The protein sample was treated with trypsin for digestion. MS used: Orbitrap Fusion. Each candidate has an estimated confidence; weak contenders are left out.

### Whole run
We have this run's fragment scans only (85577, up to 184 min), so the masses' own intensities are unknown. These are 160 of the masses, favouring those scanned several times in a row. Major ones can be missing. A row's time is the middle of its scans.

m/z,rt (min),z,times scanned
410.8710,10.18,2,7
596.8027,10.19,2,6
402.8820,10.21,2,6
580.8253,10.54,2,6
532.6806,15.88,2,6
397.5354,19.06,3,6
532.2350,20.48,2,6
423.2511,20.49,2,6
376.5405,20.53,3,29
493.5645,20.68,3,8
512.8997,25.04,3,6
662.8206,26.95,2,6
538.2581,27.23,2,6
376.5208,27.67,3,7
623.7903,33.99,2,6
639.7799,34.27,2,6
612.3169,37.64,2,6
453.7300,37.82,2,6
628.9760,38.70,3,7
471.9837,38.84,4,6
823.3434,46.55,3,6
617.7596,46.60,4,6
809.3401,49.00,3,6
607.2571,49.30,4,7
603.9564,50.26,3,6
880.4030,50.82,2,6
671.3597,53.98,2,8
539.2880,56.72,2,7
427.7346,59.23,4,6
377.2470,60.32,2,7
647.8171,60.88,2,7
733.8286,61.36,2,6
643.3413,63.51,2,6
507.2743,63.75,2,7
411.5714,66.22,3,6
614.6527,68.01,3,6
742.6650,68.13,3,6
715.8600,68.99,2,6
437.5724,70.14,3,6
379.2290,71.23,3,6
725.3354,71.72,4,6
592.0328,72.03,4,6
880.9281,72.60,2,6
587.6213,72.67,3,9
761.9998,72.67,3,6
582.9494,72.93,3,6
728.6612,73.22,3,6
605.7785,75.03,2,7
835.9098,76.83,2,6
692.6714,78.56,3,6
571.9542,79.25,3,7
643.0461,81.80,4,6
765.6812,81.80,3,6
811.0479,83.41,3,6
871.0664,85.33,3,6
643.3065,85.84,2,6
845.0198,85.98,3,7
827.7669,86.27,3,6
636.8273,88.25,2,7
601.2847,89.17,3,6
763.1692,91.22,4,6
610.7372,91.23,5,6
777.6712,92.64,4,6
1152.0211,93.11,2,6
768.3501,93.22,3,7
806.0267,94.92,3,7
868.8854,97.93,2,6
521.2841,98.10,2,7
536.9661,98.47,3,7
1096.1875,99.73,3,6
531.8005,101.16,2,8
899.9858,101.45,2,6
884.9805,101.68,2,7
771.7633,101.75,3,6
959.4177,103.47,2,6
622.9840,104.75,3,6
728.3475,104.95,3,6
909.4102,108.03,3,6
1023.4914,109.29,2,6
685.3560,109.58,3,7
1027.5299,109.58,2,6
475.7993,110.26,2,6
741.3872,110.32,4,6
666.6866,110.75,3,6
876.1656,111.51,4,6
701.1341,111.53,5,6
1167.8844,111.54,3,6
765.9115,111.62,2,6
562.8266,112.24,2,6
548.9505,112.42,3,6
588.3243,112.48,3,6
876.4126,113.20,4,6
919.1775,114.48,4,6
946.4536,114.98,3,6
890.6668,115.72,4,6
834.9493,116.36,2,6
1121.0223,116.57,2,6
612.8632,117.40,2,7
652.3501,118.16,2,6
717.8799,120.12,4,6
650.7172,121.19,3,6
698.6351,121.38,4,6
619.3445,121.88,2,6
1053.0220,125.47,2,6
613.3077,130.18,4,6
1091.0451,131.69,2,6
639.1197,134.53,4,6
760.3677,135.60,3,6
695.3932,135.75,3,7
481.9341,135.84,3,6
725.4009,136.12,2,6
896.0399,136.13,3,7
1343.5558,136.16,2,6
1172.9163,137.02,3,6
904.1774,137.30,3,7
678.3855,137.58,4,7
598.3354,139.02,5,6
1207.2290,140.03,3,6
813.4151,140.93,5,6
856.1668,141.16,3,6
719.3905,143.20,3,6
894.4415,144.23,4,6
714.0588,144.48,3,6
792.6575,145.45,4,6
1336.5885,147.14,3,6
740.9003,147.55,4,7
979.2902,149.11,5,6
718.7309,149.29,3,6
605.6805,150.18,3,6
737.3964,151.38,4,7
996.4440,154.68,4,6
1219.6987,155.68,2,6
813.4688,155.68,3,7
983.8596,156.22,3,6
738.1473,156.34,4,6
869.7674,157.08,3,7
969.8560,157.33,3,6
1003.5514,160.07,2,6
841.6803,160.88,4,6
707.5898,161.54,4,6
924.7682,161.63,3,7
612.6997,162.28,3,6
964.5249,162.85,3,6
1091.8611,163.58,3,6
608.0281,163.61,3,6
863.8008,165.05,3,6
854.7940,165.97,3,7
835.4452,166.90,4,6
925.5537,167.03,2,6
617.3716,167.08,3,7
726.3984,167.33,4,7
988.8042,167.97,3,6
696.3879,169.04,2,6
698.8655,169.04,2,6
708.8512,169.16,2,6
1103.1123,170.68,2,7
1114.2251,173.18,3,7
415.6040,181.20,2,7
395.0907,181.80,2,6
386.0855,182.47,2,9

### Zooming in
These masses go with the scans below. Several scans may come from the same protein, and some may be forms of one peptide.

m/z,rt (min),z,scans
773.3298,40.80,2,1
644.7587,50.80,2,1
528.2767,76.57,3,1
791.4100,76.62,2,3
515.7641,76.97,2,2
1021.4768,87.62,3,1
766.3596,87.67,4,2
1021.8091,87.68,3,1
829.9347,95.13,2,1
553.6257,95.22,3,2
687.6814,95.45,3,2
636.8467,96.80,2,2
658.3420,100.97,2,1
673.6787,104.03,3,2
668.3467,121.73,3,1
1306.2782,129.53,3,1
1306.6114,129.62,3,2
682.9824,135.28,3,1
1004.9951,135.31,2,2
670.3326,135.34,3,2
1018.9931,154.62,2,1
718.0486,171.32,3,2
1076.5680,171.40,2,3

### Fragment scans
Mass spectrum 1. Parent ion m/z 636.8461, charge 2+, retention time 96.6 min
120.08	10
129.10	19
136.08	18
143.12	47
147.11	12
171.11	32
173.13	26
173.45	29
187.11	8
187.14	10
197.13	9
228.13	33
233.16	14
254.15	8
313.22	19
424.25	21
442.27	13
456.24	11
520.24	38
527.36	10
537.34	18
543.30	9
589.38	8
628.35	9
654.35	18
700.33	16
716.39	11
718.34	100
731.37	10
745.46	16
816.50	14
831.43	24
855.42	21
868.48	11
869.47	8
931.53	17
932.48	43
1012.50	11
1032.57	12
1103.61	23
Assigned peaks: y(1)-H2O+ (129.10), a(2)+ (143.12), y(1)+ (147.11), b(2)+ (171.11), b(3)+ (228.13), b(5)-H2O+ (424.25), b(5)+ (442.27), y(4)-CH4SO+ (456.24), y(4)+ (520.24), b(6)-H2O+ (537.34), y(6)-CH4SO+ (654.35), y(6)-H2O+ (700.33), y(6)+ (718.34), y(7)+ (831.43), y(8)-CH4SO+ (868.48), y(8)+ (932.48)
Possible peptides:
1) GLGLTLPTPM[+15.9949]EK | secure
Probable second peptide in the scan: AVATDAGVLMVVK (2+), giving y(5)+ (589.38), y(7)+ (745.46), y(8)+ (816.50), y(9)+ (931.53), y(10)+ (1032.57), y(11)+ (1103.61)

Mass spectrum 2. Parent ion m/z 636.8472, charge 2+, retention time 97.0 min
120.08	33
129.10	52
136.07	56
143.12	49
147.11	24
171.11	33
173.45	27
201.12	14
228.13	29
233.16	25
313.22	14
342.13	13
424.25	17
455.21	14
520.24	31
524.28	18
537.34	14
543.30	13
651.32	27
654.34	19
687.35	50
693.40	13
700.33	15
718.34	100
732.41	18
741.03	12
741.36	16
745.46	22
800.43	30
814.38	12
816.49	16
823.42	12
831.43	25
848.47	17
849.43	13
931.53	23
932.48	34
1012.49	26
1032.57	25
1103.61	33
Same precursor as scan 1 and at about the same time. The peaks in common include scan 1's b(2)+, b(3)+, y(1)+, y(4)+, y(6)+, y(7)+ and y(8)+.
Assigned peaks: y(1)-H2O+ (129.10), a(2)+ (143.12), y(1)+ (147.11), b(2)+ (171.11), b(3)+ (228.13), b(5)-H2O+ (424.25), y(4)+ (520.24), b(6)-H2O+ (537.34), y(6)-CH4SO+ (654.34), y(6)-H2O+ (700.33), y(6)+ (718.34), y(7)+ (831.43), y(8)+ (932.48)
Possible peptides:
1) GLGLTLPTPM[+15.9949]EK | secure
Probable second peptide in the scan: AVATDAGVLMVVK (2+), giving y(7)+ (745.46), y(9)+ (931.53), y(10)+ (1032.57), y(11)+ (1103.61)

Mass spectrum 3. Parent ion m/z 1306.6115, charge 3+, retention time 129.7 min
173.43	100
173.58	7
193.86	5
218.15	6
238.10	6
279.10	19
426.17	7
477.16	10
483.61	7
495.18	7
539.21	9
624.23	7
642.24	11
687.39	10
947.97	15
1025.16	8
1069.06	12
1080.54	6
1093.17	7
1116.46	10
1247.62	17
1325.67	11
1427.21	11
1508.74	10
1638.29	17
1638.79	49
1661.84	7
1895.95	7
Assigned peaks: y(2)+ (218.15), b(2)+ (279.10), b(3)+ (426.17), b(4)-H2O+ (495.18), int PYYD (539.21), b(5)-H2O+ (624.23), b(5)+ (642.24), y(7)+ (687.39), y(18)++ (947.97), y(24)++ (1247.62), y(26)++ (1325.67), y(31)++ (1638.29), y(31)++ iso1 (1638.79)
Possible peptides:
1) YDFSEPYYDSGVGMAVLQGSDITSYDQLKGQNVAAK picked at isotope +1 | uncertain

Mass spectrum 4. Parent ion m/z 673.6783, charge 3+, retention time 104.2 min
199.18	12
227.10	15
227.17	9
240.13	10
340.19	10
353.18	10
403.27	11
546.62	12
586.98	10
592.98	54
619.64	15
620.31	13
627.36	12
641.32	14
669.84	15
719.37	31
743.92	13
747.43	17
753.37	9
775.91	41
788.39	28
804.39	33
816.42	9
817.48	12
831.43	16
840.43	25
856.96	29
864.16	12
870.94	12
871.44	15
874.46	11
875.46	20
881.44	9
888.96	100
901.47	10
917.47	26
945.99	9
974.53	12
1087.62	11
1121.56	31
Assigned peaks: int PEL (340.19), y(15)+++ (592.98), y(11)++ (669.84), y(12)++ (719.37), y(13)-CH4SO++ (743.92), y(13)++ (775.91), y(14)-H2O++ (831.43), y(14)++ (840.43), y(15)-CH4SO++ (856.96), y(15)++ (888.96), y(16)++ (945.99)
Possible peptides:
1) GANPELVEM[+15.9949]FNKGLENIK | probable

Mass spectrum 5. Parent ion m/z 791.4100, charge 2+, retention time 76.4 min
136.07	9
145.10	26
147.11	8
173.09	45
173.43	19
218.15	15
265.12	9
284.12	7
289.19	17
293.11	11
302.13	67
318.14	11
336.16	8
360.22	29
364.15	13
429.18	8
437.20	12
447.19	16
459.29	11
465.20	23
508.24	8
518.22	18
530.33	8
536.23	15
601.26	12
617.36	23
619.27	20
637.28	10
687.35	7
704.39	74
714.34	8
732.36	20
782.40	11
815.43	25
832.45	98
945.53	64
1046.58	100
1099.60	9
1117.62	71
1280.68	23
Assigned peaks: imm Y (136.07), a(2)+ (145.10), y(1)+ (147.11), b(2)+ (173.09), y(2)+ (218.15), int EY-CO (265.12), b(3)-H2O+ (284.12), y(3)+ (289.19), int EY (293.11), b(3)+ (302.13), int YAT-H2O (318.14), int YAT (336.16), y(4)+ (360.22), int AEY (364.15), a(4)+ (437.20), b(4)-H2O+ (447.19), y(5)+ (459.29), b(4)+ (465.20), a(5)+ (508.24), b(5)-H2O+ (518.22), y(6)+ (530.33), b(5)+ (536.23), y(7)+ (617.36), b(6)-H2O+ (619.27), b(6)+ (637.28), y(8)+ (704.39), b(7)-H2O+ (732.36), parent-H2O++ (782.40), y(9)-NH3+ (815.43), y(9)+ (832.45), y(10)+ (945.53), y(11)+ (1046.58), y(12)-H2O+ (1099.60), y(12)+ (1117.62), y(13)+ (1280.68)
Possible peptides:
1) TAEYATLQSSAVAAAK | secure

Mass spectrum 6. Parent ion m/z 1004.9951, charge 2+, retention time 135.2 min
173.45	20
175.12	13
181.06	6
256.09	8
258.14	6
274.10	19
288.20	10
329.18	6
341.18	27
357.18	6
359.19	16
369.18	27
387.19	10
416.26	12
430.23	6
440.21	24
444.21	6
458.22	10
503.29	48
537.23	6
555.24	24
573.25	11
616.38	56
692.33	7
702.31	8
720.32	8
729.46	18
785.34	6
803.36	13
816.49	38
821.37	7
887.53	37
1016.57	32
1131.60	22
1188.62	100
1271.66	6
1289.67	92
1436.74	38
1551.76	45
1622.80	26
Assigned peaks: y(1)+ (175.12), b(3)-H2O+ (256.09), int SGL (258.14), b(3)+ (274.10), y(2)+ (288.20), int LSQ (329.18), int GLAD (357.18), a(4)+ (359.19), b(4)-H2O+ (369.18), b(4)+ (387.19), y(3)+ (416.26), a(5)+ (430.23), b(5)-H2O+ (440.21), b(5)+ (458.22), y(4)+ (503.29), b(6)-H2O+ (555.24), b(6)+ (573.25), y(5)+ (616.38), a(7)+ (692.33), b(7)-H2O+ (702.31), b(7)+ (720.32), y(6)+ (729.46), b(8)-H2O+ (803.36), y(7)+ (816.49), b(8)+ (821.37), y(8)+ (887.53), y(9)+ (1016.57), y(10)+ (1131.60), y(11)+ (1188.62), y(12)-H2O+ (1271.66), y(12)+ (1289.67), y(13)+ (1436.74), y(14)+ (1551.76), y(15)+ (1622.80)
Possible peptides:
1) ESGLADFTGDEASILSQIR | secure

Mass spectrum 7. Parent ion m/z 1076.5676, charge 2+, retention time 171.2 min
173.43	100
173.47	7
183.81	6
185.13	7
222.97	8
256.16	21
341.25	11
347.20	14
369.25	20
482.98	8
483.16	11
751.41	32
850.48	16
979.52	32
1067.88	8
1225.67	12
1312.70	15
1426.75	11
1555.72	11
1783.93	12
Assigned peaks: b(2)+ (185.13), b(3)+ (256.16), a(4)+ (341.25), y(3)+ (347.20), b(4)+ (369.25), y(7)+ (751.41), y(8)+ (850.48), y(9)+ (979.52), y(11)+ (1225.67), y(12)+ (1312.70), y(13)+ (1426.75)
Possible peptides:
1) IAALLDENSFVEVGAYITAR | secure

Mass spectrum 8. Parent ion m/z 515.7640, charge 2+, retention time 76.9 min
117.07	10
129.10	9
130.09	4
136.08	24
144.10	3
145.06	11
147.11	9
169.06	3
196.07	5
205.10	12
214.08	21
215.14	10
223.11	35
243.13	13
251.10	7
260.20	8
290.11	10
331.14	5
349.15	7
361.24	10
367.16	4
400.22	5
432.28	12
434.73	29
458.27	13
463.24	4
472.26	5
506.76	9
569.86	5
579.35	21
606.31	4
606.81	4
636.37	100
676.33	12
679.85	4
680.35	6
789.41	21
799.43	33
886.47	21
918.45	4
Assigned peaks: a(2)+ (117.07), y(1)-H2O+ (129.10), y(1)-NH3+ (130.09), imm Y (136.08), b(2)+ (145.06), y(1)+ (147.11), int GF (205.10), b(3)-H2O+ (214.08), int TL (215.14), int SY-CO (223.11), int SY (251.10), y(2)+ (260.20), y(3)+ (361.24), y(7)++ (400.22), y(4)+ (432.28), y(8)-H2O++ (434.73), parent-H2O++ (506.76), y(5)+ (579.35), y(6)+ (636.37), y(7)+ (799.43), y(8)+ (886.47)
Possible peptides:
1) GSSYGFATLK | secure

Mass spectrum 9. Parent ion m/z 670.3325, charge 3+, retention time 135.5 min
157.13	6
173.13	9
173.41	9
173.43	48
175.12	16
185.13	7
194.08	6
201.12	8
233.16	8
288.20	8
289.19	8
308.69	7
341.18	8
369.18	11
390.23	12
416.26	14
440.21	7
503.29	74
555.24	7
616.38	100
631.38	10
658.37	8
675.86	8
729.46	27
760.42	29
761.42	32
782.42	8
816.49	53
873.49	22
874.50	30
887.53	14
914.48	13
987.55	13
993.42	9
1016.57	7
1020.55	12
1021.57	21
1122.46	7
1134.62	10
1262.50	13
Same neutral mass as scan 6, at another charge and at about the same time. The peaks in common include that scan's y(2)+, y(3)+, y(4)+, y(5)+, y(6)+, y(7)+, y(8)+ and y(9)+.
Assigned peaks: int LA-CO (157.13), int SI-CO (173.13), y(1)+ (175.12), int LA (185.13), int SI (201.12), y(2)+ (288.20), y(5)++ (308.69), b(4)-H2O+ (369.18), y(3)+ (416.26), b(5)-H2O+ (440.21), y(4)+ (503.29), b(6)-H2O+ (555.24), y(5)+ (616.38), y(6)+ (729.46), y(7)+ (816.49), y(8)+ (887.53), b(10)+ (993.42), y(9)+ (1016.57), b(11)+ (1122.46), b(13)-H2O+ (1262.50)
Possible peptides:
1) ESGLADFTGDEASILSQIR | secure

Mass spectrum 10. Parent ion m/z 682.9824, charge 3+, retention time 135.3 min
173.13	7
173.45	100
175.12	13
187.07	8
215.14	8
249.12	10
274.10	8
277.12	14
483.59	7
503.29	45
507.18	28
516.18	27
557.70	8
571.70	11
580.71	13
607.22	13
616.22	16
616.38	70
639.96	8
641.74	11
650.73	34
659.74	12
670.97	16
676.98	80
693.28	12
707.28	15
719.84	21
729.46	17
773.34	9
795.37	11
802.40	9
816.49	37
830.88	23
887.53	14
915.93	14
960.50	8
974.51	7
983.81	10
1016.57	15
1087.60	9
Relative to scan 9, the neutral mass is about 37.95 Da heavier. Recurring here: that scan's y(1)+, y(4)+, y(5)+, y(6)+, y(7)+, y(8)+ and y(9)+.
Assigned peaks: y(1)+ (175.12), int AD (187.07), int FT (249.12), b(3)+ (274.10), y(4)+ (503.29), y(5)+ (616.38), y(18)+++ (639.96), parent-H2O+++ (676.98), y(6)+ (729.46), y(14)++ (795.37), y(7)+ (816.49), y(15)++ (830.88), y(8)+ (887.53), y(17)++ (915.93), y(9)+ (1016.57)
Possible peptides:
1) ESGLADFTGDEASILSQIR and a calcium ion in place of two protons (+37.947 Da), position not fixed by the fragments | probable

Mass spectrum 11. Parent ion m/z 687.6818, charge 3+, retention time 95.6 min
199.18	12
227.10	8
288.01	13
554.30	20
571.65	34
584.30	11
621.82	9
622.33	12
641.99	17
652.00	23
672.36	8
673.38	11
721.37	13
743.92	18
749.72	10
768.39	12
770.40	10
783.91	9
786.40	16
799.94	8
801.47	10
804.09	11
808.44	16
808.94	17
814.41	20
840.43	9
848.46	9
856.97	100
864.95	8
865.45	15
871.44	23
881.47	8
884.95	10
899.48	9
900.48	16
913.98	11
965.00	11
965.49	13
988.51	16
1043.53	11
Assigned peaks: -
Possible peptides: not identified

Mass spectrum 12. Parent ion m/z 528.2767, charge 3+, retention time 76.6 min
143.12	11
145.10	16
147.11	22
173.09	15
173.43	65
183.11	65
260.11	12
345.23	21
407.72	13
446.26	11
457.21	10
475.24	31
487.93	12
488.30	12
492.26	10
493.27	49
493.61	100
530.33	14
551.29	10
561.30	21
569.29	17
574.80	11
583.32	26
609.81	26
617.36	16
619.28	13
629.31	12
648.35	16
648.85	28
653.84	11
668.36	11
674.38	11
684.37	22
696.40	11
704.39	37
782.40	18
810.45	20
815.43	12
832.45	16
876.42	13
Assigned peaks: y(3)++ (145.10), y(1)+ (147.11), b(2)+ (173.09), y(9)-H2O++ (407.72), y(6)+ (530.33), y(7)+ (617.36), b(6)-H2O+ (619.28), y(8)+ (704.39), y(9)-NH3+ (815.43), y(9)+ (832.45)
Possible peptides:
1) TAEYATLQSSAVAAAK picked at isotope +1 | probable

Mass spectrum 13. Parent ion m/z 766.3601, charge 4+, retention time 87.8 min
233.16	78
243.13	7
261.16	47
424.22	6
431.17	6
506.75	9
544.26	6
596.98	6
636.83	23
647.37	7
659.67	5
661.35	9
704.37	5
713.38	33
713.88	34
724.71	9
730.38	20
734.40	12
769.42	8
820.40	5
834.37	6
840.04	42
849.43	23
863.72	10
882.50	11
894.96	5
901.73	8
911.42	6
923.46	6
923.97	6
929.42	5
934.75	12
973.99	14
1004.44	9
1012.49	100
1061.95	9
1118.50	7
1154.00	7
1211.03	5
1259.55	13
Assigned peaks: a(2)+ (233.16), b(2)+ (261.16), y(22)+++ (840.04), y(23)+++ (863.72), y(24)+++ (901.73), y(8)+ (911.42), y(25)+++ (934.75), y(17)++ (1004.44), y(18)++ (1061.95), y(19)++ (1118.50), y(20)++ (1154.00), y(21)++ (1211.03), y(22)++ (1259.55)
Possible peptides:
1) LFVNAPNAIDGNYKEKC[+58.0055]DTSSAEFQSR | probable

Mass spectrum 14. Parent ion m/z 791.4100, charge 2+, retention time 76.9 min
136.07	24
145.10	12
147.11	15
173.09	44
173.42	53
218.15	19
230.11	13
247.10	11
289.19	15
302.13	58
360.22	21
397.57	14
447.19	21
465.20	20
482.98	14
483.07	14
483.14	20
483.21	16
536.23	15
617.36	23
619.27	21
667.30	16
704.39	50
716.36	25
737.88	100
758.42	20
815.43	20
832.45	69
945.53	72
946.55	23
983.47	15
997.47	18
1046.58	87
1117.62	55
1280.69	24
The same precursor as scan 5. Shared peaks include that scan's y(4)+, y(7)+, y(8)+, y(9)+, y(10)+, y(11)+, y(12)+ and y(13)+.
Assigned peaks: imm Y (136.07), a(2)+ (145.10), y(1)+ (147.11), b(2)+ (173.09), y(2)+ (218.15), y(3)+ (289.19), b(3)+ (302.13), y(4)+ (360.22), b(4)-H2O+ (447.19), b(4)+ (465.20), b(5)+ (536.23), y(7)+ (617.36), b(6)-H2O+ (619.27), y(8)+ (704.39), y(9)-NH3+ (815.43), y(9)+ (832.45), y(10)+ (945.53), y(11)+ (1046.58), y(12)+ (1117.62), y(13)+ (1280.69)
Possible peptides:
1) TAEYATLQSSAVAAAK | secure

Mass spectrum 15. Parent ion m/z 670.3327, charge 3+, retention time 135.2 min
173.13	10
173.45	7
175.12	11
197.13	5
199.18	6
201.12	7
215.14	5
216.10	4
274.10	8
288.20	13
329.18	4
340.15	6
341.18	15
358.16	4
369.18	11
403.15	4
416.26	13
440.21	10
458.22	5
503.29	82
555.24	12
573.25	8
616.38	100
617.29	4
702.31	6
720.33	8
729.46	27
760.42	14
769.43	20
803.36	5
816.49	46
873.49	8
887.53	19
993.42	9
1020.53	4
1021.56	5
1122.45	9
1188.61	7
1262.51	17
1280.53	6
The same precursor as scan 9 and at about the same time. The peaks in common include that scan's y(1)+, y(2)+, y(3)+, y(4)+, y(5)+, y(6)+, y(7)+ and y(8)+.
Assigned peaks: int SI-CO (173.13), y(1)+ (175.12), int SI (201.12), int SQ (216.10), b(3)+ (274.10), y(2)+ (288.20), int LSQ (329.18), b(4)-H2O+ (369.18), int TGDE (403.15), y(3)+ (416.26), b(5)-H2O+ (440.21), b(5)+ (458.22), y(4)+ (503.29), b(6)-H2O+ (555.24), b(6)+ (573.25), y(5)+ (616.38), b(7)-H2O+ (702.31), b(7)+ (720.33), y(6)+ (729.46), b(8)-H2O+ (803.36), y(7)+ (816.49), y(8)+ (887.53), b(10)+ (993.42), b(11)+ (1122.45), y(11)+ (1188.61), b(13)-H2O+ (1262.51), b(13)+ (1280.53)
Possible peptides:
1) ESGLADFTGDEASILSQIR | secure

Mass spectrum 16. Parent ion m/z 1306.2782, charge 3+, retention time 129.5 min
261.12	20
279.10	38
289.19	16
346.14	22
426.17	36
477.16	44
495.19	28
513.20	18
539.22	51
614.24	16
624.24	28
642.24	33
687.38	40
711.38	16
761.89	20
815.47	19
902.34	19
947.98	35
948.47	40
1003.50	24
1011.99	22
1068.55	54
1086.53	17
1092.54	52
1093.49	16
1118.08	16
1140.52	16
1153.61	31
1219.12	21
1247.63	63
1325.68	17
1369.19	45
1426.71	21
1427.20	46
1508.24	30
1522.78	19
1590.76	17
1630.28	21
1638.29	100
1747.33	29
Assigned peaks: int PY (261.12), b(2)+ (279.10), y(3)+ (289.19), b(3)+ (426.17), b(4)-H2O+ (495.19), b(4)+ (513.20), int PYYD (539.22), a(5)+ (614.24), b(5)-H2O+ (624.24), b(5)+ (642.24), y(7)+ (687.38), y(13)++ (711.38), y(14)++ (761.89), y(8)+ (815.47), b(7)+ (902.34), y(18)++ (947.98), y(19)-NH3++ (1003.50), y(19)++ (1011.99), y(20)++ (1068.55), y(21)++ (1118.08), y(22)++ (1153.61), y(23)++ (1219.12), y(24)++ (1247.63), y(26)++ (1325.68), y(27)++ (1369.19), y(28)++ (1426.71), y(29)++ (1508.24), y(14)+ (1522.78), y(31)++ (1638.29)
Possible peptides:
1) YDFSEPYYDSGVGMAVLQGSDITSYDQLKGQNVAAK | secure

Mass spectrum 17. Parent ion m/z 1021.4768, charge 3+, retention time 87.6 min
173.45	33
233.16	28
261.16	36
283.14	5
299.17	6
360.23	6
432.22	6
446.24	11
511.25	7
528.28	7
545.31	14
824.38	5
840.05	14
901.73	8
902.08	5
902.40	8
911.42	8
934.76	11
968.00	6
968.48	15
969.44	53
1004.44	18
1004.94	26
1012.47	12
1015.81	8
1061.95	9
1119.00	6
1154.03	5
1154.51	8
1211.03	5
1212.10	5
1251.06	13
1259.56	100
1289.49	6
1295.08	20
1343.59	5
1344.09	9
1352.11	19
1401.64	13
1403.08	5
Same neutral mass as scan 13, at another charge and at about the same time. Recurring here: scan 13's b(2)+, y(8)+, y(17)++, y(18)++, y(21)++, y(22)++, y(24)+++ and y(25)+++.
Assigned peaks: a(2)+ (233.16), b(2)+ (261.16), int NAP (283.14), int NAI (299.17), b(3)+ (360.23), int FVNA (432.22), int PNAID (511.25), b(5)-NH3+ (528.28), b(5)+ (545.31), y(24)+++ (901.73), y(8)+ (911.42), y(25)+++ (934.76), y(17)++ (1004.44), y(17)++ iso1 (1004.94), y(9)+ (1012.47), parent-NH3+++ (1015.81), y(18)++ (1061.95), y(21)++ (1211.03), y(22)-NH3++ (1251.06), y(22)++ (1259.56), y(23)++ (1295.08), y(24)-NH3++ (1343.59), y(24)-NH3++ iso1 (1344.09), y(24)++ (1352.11), y(25)++ (1401.64)
Possible peptides:
1) LFVNAPNAIDGNYKEKC[+58.0055]DTSSAEFQSR | probable

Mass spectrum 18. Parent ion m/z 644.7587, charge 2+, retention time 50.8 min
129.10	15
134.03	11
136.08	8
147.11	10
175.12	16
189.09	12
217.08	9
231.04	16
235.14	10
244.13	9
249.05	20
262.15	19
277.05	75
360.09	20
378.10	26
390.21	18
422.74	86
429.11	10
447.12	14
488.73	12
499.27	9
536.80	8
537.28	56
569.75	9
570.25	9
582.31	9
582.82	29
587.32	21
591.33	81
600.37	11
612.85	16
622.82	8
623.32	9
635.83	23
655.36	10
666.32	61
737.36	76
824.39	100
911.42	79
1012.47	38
Assigned peaks: a(1)+ (134.03), y(1)+ (175.12), int TS (189.09), int DT (217.08), a(2)+ (249.05), y(2)+ (262.15), b(2)+ (277.05), b(3)-H2O+ (360.09), b(3)+ (378.10), y(3)+ (390.21), b(4)-H2O+ (447.12), y(4)+ (537.28), y(5)+ (666.32), y(6)+ (737.36), y(7)+ (824.39), y(8)+ (911.42), y(9)+ (1012.47)
Possible peptides:
1) C[+58.0055]DTSSAEFQSR | probable

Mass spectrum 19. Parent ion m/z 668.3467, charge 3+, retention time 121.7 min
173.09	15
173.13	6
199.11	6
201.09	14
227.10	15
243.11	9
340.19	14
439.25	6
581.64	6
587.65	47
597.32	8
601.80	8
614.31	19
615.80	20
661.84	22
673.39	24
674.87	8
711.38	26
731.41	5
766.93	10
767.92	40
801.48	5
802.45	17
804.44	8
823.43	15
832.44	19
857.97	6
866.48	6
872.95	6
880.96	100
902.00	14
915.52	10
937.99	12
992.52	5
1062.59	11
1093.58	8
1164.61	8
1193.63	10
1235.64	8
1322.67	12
Against scan 4, the neutral mass is about 15.99 Da lighter. Shifted by that mass, divided by the ion's charge: scan 4's y(11)++ to 661.84, y(12)++ to 711.38, y(13)++ to 767.92, y(14)++ to 832.44, y(15)++ to 880.96.
Assigned peaks: int PE-CO (199.11), int PE (227.10), b(3)+ (243.11), int PEL (340.19), int PELV (439.25), y(15)+++ (587.65), y(10)++ (597.32), y(11)++ (661.84), y(6)+ (673.39), y(12)++ (711.38), y(13)++ (767.92), y(7)+ (801.48), y(14)-H2O++ (823.43), y(14)++ (832.44), y(15)++ (880.96), y(8)+ (915.52), y(16)++ (937.99), y(9)+ (1062.59), y(10)+ (1193.63), y(11)+ (1322.67)
Possible peptides:
1) GANPELVEMFNKGLENIK | secure

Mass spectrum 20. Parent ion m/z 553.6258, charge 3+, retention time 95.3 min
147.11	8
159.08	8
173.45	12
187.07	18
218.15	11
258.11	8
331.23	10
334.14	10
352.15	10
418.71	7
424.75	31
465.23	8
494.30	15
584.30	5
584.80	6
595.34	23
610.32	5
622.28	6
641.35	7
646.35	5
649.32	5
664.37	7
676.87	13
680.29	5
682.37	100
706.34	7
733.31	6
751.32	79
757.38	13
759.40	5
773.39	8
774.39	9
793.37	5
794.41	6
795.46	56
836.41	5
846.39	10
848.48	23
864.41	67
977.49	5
Assigned peaks: y(1)+ (147.11), b(2)+ (159.08), y(2)+ (218.15), y(3)+ (331.23), int STY-H2O (334.14), int STY (352.15), int LSTY (465.23), y(4)+ (494.30), y(5)+ (595.34), b(6)+ (622.28), y(6)+ (682.37), b(7)-H2O+ (733.31), b(7)+ (751.32), y(14)++ (794.41), y(7)+ (795.46), a(8)+ (836.41), b(8)-H2O+ (846.39), b(8)+ (864.41), b(9)+ (977.49)
Possible peptides:
1) ASGKYDEILSTYIAK | secure

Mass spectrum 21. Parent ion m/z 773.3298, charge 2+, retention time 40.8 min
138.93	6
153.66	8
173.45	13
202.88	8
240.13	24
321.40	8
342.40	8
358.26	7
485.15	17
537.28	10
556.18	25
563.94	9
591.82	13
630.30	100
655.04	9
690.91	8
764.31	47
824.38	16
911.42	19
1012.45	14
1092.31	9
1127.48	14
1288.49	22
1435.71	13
Compared with scan 18, the neutral mass is about 257.14 Da heavier. The peaks in common include that scan's y(4)+, y(7)+, y(8)+ and y(9)+.
Assigned peaks: b(2)-H2O+ (240.13), y(4)+ (537.28), parent-H2O++ (764.31), y(7)+ (824.38), y(8)+ (911.42), y(9)+ (1012.45), y(10)+ (1127.48), y(11)+ (1288.49)
Possible peptides:
1) EKC[+58.0055]DTSSAEFQSR | probable

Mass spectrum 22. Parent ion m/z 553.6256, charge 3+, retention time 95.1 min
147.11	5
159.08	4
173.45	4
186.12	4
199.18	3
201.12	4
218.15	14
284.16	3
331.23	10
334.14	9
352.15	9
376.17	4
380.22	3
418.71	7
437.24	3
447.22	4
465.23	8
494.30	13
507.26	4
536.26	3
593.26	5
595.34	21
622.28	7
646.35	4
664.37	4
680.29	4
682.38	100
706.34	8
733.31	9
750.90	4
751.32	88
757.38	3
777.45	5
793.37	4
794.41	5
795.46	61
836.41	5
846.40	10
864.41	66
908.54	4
The same precursor as scan 20 and at about the same time. Recurring here: scan 20's y(1)+, y(2)+, y(3)+, y(4)+, y(5)+, y(6)+, y(7)+ and y(14)++.
Assigned peaks: y(1)+ (147.11), b(2)+ (159.08), int GK (186.12), y(2)-NH3+ (201.12), y(2)+ (218.15), y(3)+ (331.23), int STY-H2O (334.14), int STY (352.15), b(7)++ (376.17), int LSTY (465.23), y(4)+ (494.30), b(5)+ (507.26), y(5)+ (595.34), b(6)+ (622.28), y(6)-H2O+ (664.37), y(6)+ (682.38), b(7)-H2O+ (733.31), y(13)++ (750.90), b(7)+ (751.32), y(7)-H2O+ (777.45), y(14)++ (794.41), y(7)+ (795.46), a(8)+ (836.41), b(8)-H2O+ (846.40), b(8)+ (864.41), y(8)+ (908.54)
Possible peptides:
1) ASGKYDEILSTYIAK | secure

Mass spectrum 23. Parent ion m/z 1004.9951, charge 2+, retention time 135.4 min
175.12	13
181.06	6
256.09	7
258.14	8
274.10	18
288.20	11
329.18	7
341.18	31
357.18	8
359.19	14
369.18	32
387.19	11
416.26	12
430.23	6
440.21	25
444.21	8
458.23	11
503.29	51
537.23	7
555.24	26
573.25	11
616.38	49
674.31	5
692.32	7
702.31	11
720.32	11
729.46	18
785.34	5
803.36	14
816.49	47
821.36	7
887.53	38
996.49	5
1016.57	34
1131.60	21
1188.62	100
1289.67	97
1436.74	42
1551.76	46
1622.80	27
Same precursor as scan 6 and at about the same time. The peaks in common include that scan's y(8)+, y(9)+, y(10)+, y(11)+, y(12)+, y(13)+, y(14)+ and y(15)+.
Assigned peaks: y(1)+ (175.12), b(3)-H2O+ (256.09), int SGL (258.14), b(3)+ (274.10), y(2)+ (288.20), int LSQ (329.18), int GLAD (357.18), a(4)+ (359.19), b(4)-H2O+ (369.18), b(4)+ (387.19), y(3)+ (416.26), a(5)+ (430.23), b(5)-H2O+ (440.21), b(5)+ (458.23), y(4)+ (503.29), b(6)-H2O+ (555.24), b(6)+ (573.25), y(5)+ (616.38), a(7)+ (692.32), b(7)-H2O+ (702.31), b(7)+ (720.32), y(6)+ (729.46), b(8)-H2O+ (803.36), y(7)+ (816.49), b(8)+ (821.36), y(8)+ (887.53), y(9)+ (1016.57), y(10)+ (1131.60), y(11)+ (1188.62), y(12)+ (1289.67), y(13)+ (1436.74), y(14)+ (1551.76), y(15)+ (1622.80)
Possible peptides:
1) ESGLADFTGDEASILSQIR | secure

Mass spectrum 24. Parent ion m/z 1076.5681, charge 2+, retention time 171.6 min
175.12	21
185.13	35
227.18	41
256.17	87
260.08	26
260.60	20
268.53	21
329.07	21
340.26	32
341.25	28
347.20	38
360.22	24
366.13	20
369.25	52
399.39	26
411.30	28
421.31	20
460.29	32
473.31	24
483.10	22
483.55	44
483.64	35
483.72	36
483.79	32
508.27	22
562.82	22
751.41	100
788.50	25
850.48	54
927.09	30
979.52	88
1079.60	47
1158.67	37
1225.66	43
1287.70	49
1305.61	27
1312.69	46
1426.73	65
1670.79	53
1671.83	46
The same precursor as scan 7 and at about the same time. Shared peaks include scan 7's b(4)+, y(3)+, y(7)+, y(8)+, y(9)+, y(11)+, y(12)+ and y(13)+.
Assigned peaks: y(1)+ (175.12), b(2)+ (185.13), int LL (227.18), b(3)+ (256.17), a(4)+ (341.25), y(3)+ (347.20), b(4)+ (369.25), y(4)+ (460.29), y(7)+ (751.41), y(8)+ (850.48), y(9)+ (979.52), y(11)+ (1225.66), y(12)+ (1312.69), y(13)+ (1426.73), y(15)+ (1670.79)
Possible peptides:
1) IAALLDENSFVEVGAYITAR | secure

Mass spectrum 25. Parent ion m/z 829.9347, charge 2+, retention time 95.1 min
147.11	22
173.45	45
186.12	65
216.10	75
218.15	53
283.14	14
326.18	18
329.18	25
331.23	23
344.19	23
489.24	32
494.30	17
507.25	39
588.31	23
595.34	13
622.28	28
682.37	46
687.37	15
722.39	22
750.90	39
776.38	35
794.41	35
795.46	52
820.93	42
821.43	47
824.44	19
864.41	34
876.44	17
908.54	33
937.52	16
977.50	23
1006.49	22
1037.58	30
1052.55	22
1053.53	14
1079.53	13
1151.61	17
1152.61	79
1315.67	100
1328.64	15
The same neutral mass as scan 22, in a different charge state and at about the same time. Shared peaks include that scan's y(3)+, y(4)+, y(5)+, y(6)+, y(7)+, y(8)+, y(13)++ and y(14)++.
Assigned peaks: y(1)+ (147.11), int GK (186.12), b(3)+ (216.10), y(2)+ (218.15), b(4)-H2O+ (326.18), y(3)+ (331.23), b(4)+ (344.19), b(9)++ (489.24), y(4)+ (494.30), b(5)+ (507.25), y(5)+ (595.34), b(6)+ (622.28), y(6)+ (682.37), y(12)++ (722.39), y(13)++ (750.90), y(14)++ (794.41), y(7)+ (795.46), parent-H2O++ (820.93), parent-NH3++ (821.43), b(8)+ (864.41), y(8)+ (908.54), b(9)+ (977.50), y(9)+ (1037.58), y(10)+ (1152.61), y(11)+ (1315.67), b(12)+ (1328.64)
Possible peptides:
1) ASGKYDEILSTYIAK | secure
Probable second peptide in the scan: SQIFSTAADNQTAVDIHVVQGER (3+), giving b(3)+ (329.18), y(5)+ (588.31), y(6)+ (687.37), y(7)+ (824.44), y(8)+ (937.52), y(9)+ (1052.55), y(10)+ (1151.61)

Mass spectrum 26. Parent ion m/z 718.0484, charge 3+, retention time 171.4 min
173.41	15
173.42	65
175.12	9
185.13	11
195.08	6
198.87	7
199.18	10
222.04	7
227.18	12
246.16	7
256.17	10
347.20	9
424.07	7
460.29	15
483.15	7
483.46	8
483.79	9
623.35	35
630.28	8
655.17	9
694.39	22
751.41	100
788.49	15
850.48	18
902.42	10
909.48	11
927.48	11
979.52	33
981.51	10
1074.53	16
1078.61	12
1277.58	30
The same neutral mass as scan 24, at another charge and at about the same time. Recurring here: that scan's b(2)+, b(3)+, y(1)+, y(3)+, y(4)+, y(7)+, y(8)+ and y(9)+.
Assigned peaks: y(1)+ (175.12), b(2)+ (185.13), int LL-CO (199.18), int LL (227.18), y(2)+ (246.16), b(3)+ (256.17), y(3)+ (347.20), y(4)+ (460.29), y(5)+ (623.35), y(6)+ (694.39), y(7)+ (751.41), y(8)+ (850.48), b(9)-H2O+ (909.48), b(9)+ (927.48), y(9)+ (979.52), b(10)+ (1074.53)
Possible peptides:
1) IAALLDENSFVEVGAYITAR | secure

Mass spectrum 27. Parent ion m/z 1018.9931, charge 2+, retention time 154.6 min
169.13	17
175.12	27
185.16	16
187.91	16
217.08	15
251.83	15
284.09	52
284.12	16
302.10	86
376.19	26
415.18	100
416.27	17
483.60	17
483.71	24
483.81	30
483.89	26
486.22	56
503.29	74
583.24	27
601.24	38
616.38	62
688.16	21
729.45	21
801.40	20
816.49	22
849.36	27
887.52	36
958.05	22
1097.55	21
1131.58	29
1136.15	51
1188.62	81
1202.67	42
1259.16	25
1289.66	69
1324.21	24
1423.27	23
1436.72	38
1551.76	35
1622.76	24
Relative to scan 15, this peptide measures about 28.00 Da heavier. The peaks in common include that scan's y(1)+, y(3)+, y(4)+, y(5)+, y(6)+, y(7)+, y(8)+ and y(11)+. Shifted by that mass: scan 15's b(3)+ to 302.10, b(5)+ to 486.22, b(6)+ to 601.24.
Assigned peaks: y(1)+ (175.12), a(2)+ (217.08), b(3)-H2O+ (284.09), b(3)+ (302.10), b(4)+ (415.18), y(3)+ (416.27), b(5)+ (486.22), y(4)+ (503.29), b(6)-H2O+ (583.24), b(6)+ (601.24), y(5)+ (616.38), y(6)+ (729.45), y(7)+ (816.49), b(8)+ (849.36), y(8)+ (887.52), y(10)+ (1131.58), y(11)+ (1188.62), y(12)+ (1289.66), y(13)+ (1436.72), y(14)+ (1551.76)
Possible peptides:
1) [+27.9949]-ESGLADFTGDEASILSQIR | probable

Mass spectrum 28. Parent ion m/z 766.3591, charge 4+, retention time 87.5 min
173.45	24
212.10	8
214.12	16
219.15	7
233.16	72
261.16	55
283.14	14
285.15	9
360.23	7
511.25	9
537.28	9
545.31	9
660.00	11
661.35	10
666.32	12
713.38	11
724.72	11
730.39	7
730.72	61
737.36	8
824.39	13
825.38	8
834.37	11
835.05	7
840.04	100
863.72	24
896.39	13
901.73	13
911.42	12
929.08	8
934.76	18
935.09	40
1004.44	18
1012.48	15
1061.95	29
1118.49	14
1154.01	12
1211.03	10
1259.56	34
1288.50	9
The same neutral mass as scan 17, at another charge and at about the same time. Recurring here: scan 17's y(8)+, y(9)+, y(17)++, y(18)++, y(21)++, y(22)++, y(24)+++ and y(25)+++.
Assigned peaks: int PN (212.10), int VN (214.12), a(2)+ (233.16), b(2)+ (261.16), int NAP (283.14), int VNA (285.15), b(3)+ (360.23), int PNAID (511.25), y(4)+ (537.28), b(5)+ (545.31), y(5)+ (666.32), y(6)+ (737.36), y(7)+ (824.39), y(22)+++ (840.04), y(23)+++ (863.72), y(24)+++ (901.73), y(8)+ (911.42), y(25)+++ (934.76), y(25)+++ iso1 (935.09), y(17)++ (1004.44), y(9)+ (1012.48), y(18)++ (1061.95), y(19)++ (1118.49), y(20)++ (1154.01), y(21)++ (1211.03), y(22)++ (1259.56), y(11)+ (1288.50)
Possible peptides:
1) LFVNAPNAIDGNYKEKC[+58.0055]DTSSAEFQSR | probable

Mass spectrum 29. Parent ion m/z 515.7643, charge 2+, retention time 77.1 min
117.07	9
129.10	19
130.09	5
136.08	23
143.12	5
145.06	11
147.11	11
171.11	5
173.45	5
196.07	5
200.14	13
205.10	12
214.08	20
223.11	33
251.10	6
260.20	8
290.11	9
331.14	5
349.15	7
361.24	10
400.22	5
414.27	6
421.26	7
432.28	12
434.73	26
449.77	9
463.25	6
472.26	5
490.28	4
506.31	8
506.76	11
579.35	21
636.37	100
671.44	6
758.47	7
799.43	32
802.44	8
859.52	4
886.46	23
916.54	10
Same precursor as scan 8 and at about the same time. Recurring here: scan 8's y(2)+, y(3)+, y(4)+, y(5)+, y(6)+, y(7)+, y(7)++ and y(8)+.
Assigned peaks: a(2)+ (117.07), y(1)-H2O+ (129.10), y(1)-NH3+ (130.09), imm Y (136.08), b(2)+ (145.06), y(1)+ (147.11), int GF (205.10), b(3)-H2O+ (214.08), int SY-CO (223.11), int SY (251.10), y(2)+ (260.20), y(3)+ (361.24), y(7)++ (400.22), y(4)-H2O+ (414.27), y(4)+ (432.28), y(8)-H2O++ (434.73), parent-H2O++ (506.76), y(5)+ (579.35), y(6)+ (636.37), y(7)+ (799.43), y(8)+ (886.46)
Possible peptides:
1) GSSYGFATLK | secure

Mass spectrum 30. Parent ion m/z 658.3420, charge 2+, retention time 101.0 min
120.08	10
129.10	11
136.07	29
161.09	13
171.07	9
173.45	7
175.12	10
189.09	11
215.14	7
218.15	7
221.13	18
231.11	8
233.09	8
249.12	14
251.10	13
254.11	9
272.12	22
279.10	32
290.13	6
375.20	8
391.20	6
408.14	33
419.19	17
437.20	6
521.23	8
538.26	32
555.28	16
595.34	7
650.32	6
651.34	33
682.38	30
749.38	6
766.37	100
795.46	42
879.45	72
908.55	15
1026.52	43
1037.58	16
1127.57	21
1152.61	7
Relative to scan 25, the neutral mass is about 343.19 Da lighter. Shared peaks include that scan's y(2)+, y(5)+, y(6)+, y(7)+, y(8)+, y(9)+ and y(10)+. Moved by the same mass: that scan's b(6)+ to 279.10 (b(2)+ here), b(8)+ to 521.23 (b(4)+ here).
Assigned peaks: y(1)-H2O+ (129.10), imm Y (136.07), y(2)+ (218.15), a(2)+ (251.10), b(2)+ (279.10), b(3)+ (408.14), b(4)+ (521.23), y(5)+ (595.34), y(6)+ (682.38), y(7)+ (795.46), y(8)+ (908.55), y(9)+ (1037.58), y(10)+ (1152.61)
Possible peptides:
1) YDEILSTYIAK | secure
Probable second peptide in the scan: TSTFLDIYAER (2+), giving y(1)+ (175.12), b(2)+ (189.09), b(3)+ (290.13), y(3)+ (375.20), b(4)+ (437.20), y(4)+ (538.26), y(5)+ (651.34), y(6)+ (766.37), y(7)+ (879.45), y(8)+ (1026.52), y(9)+ (1127.57)

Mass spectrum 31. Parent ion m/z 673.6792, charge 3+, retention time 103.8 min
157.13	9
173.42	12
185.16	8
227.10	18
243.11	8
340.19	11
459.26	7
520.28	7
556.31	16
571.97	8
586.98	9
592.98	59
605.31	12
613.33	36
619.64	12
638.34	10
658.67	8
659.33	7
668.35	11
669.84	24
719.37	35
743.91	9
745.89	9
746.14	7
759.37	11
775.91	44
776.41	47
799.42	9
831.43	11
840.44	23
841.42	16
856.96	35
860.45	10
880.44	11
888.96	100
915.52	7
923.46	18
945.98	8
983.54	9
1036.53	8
Same precursor as scan 4 and at about the same time. Shared peaks include that scan's y(11)++, y(12)++, y(13)++, y(14)++, y(15)++, y(15)+++ and y(16)++.
Assigned peaks: b(3)+ (243.11), int PEL (340.19), y(15)+++ (592.98), y(10)++ (605.31), y(11)++ (669.84), y(12)++ (719.37), y(13)++ (775.91), y(14)-H2O++ (831.43), y(14)++ (840.44), y(15)-CH4SO++ (856.96), y(15)-NH3++ (880.44), y(15)++ (888.96), y(8)+ (915.52), y(16)++ (945.98)
Possible peptides:
1) GANPELVEM[+15.9949]FNKGLENIK | probable

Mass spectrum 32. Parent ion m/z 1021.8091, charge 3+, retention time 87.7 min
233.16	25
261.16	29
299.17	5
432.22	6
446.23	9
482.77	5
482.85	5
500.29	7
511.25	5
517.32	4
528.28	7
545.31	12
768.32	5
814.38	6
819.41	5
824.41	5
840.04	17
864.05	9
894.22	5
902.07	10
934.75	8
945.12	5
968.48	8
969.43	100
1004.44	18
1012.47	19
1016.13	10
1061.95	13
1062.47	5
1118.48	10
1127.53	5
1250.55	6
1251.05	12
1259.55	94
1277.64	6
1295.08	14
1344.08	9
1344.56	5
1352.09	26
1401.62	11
Assigned peaks: a(2)+ (233.16), b(2)+ (261.16), int NAI (299.17), int FVNA (432.22), int PNAID (511.25), b(5)-NH3+ (528.28), b(5)+ (545.31), y(25)+++ (934.75), b(17)++ (968.48), y(17)++ (1004.44), y(9)+ (1012.47), y(18)++ (1061.95), y(19)++ (1118.48), y(22)-H2O++ (1250.55), y(22)-NH3++ (1251.05), y(22)++ (1259.55), y(23)++ (1295.08), y(24)++ (1352.09), y(25)++ (1401.62)
Possible peptides:
1) LFVNAPNAIDGNYKEKC[+58.0055]DTSSAEFQSR picked at isotope +1 | probable

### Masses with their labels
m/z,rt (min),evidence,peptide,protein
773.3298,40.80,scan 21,EKC[+58.0055]DTSSAEFQSR,a variant or close relative of Acetyl-CoA carboxylase carboxyltransferase component (A0A3E2VK74)
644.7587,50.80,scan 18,C[+58.0055]DTSSAEFQSR,a variant or close relative of Acetyl-CoA carboxylase carboxyltransferase component (A0A3E2VK74)
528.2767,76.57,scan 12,TAEYATLQSSAVAAAK picked at isotope +1,a variant or close relative of Acetyl-CoA carboxylase carboxyltransferase component (A0A3E2VK74)
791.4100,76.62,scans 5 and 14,TAEYATLQSSAVAAAK,a variant or close relative of Acetyl-CoA carboxylase carboxyltransferase component (A0A3E2VK74)
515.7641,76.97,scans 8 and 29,GSSYGFATLK,Transporter substrate-binding domain-containing protein (A0ABV1D9S9)
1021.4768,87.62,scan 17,LFVNAPNAIDGNYKEKC[+58.0055]DTSSAEFQSR,a variant or close relative of Acetyl-CoA carboxylase carboxyltransferase component (A0A3E2VK74)
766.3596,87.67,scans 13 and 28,LFVNAPNAIDGNYKEKC[+58.0055]DTSSAEFQSR,a variant or close relative of Acetyl-CoA carboxylase carboxyltransferase component (A0A3E2VK74)
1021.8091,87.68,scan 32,LFVNAPNAIDGNYKEKC[+58.0055]DTSSAEFQSR picked at isotope +1,a variant or close relative of Acetyl-CoA carboxylase carboxyltransferase component (A0A3E2VK74)
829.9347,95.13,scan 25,ASGKYDEILSTYIAK,Transporter substrate-binding domain-containing protein (A0ABV1D9S9)
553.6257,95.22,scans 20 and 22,ASGKYDEILSTYIAK,Transporter substrate-binding domain-containing protein (A0ABV1D9S9)
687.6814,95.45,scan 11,unlabelled,-
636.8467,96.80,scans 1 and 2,GLGLTLPTPM[+15.9949]EK,Transporter substrate-binding domain-containing protein (A0ABV1D9S9)
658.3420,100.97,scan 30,YDEILSTYIAK,Transporter substrate-binding domain-containing protein (A0ABV1D9S9)
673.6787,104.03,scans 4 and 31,GANPELVEM[+15.9949]FNKGLENIK,Transporter substrate-binding domain-containing protein (A0ABV1D9S9)
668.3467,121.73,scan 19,GANPELVEMFNKGLENIK,Transporter substrate-binding domain-containing protein (A0ABV1D9S9)
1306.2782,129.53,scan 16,YDFSEPYYDSGVGMAVLQGSDITSYDQLKGQNVAAK,Transporter substrate-binding domain-containing protein (A0ABV1D9S9)
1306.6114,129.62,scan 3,YDFSEPYYDSGVGMAVLQGSDITSYDQLKGQNVAAK picked at isotope +1 (uncertain),"Transporter substrate-binding domain-containing protein (A0ABV1D9S9), if the peptide is right"
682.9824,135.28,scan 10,"ESGLADFTGDEASILSQIR plus a calcium ion in place of two protons (+37.947 Da), site not determined",a variant or close relative of Acetyl-CoA carboxylase carboxyltransferase component (A0A3E2VK74)
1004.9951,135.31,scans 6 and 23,ESGLADFTGDEASILSQIR,a variant or close relative of Acetyl-CoA carboxylase carboxyltransferase component (A0A3E2VK74)
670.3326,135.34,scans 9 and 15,ESGLADFTGDEASILSQIR,a variant or close relative of Acetyl-CoA carboxylase carboxyltransferase component (A0A3E2VK74)
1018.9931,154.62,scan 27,[+27.9949]-ESGLADFTGDEASILSQIR,a variant or close relative of Acetyl-CoA carboxylase carboxyltransferase component (A0A3E2VK74)
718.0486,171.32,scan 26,IAALLDENSFVEVGAYITAR,Acetyl-CoA carboxylase carboxyltransferase component (A0A3E2VK74)
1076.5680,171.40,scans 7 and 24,IAALLDENSFVEVGAYITAR,Acetyl-CoA carboxylase carboxyltransferase component (A0A3E2VK74)

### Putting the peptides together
- Scans 1, 2, 4, 8, 16, 19, 20, 22, 25, 29, 30 and 31: 6 peptides of Transporter substrate-binding domain-containing protein (WMQ36_16175, A0ABV1D9S9, Enterocloster hominis). These scans cover residues 137-172 and 227-281 of its 281 residues. Scan 3 may belong here too.
- Scans 5, 6, 7, 9, 10, 12, 13, 14, 15, 17, 18, 21, 23, 24, 26, 27, 28 and 32: 6 peptides of Acetyl-CoA carboxylase carboxyltransferase component (ABID13_002804, A0A3E2VK74, Enterocloster citroniae) or of its close relatives.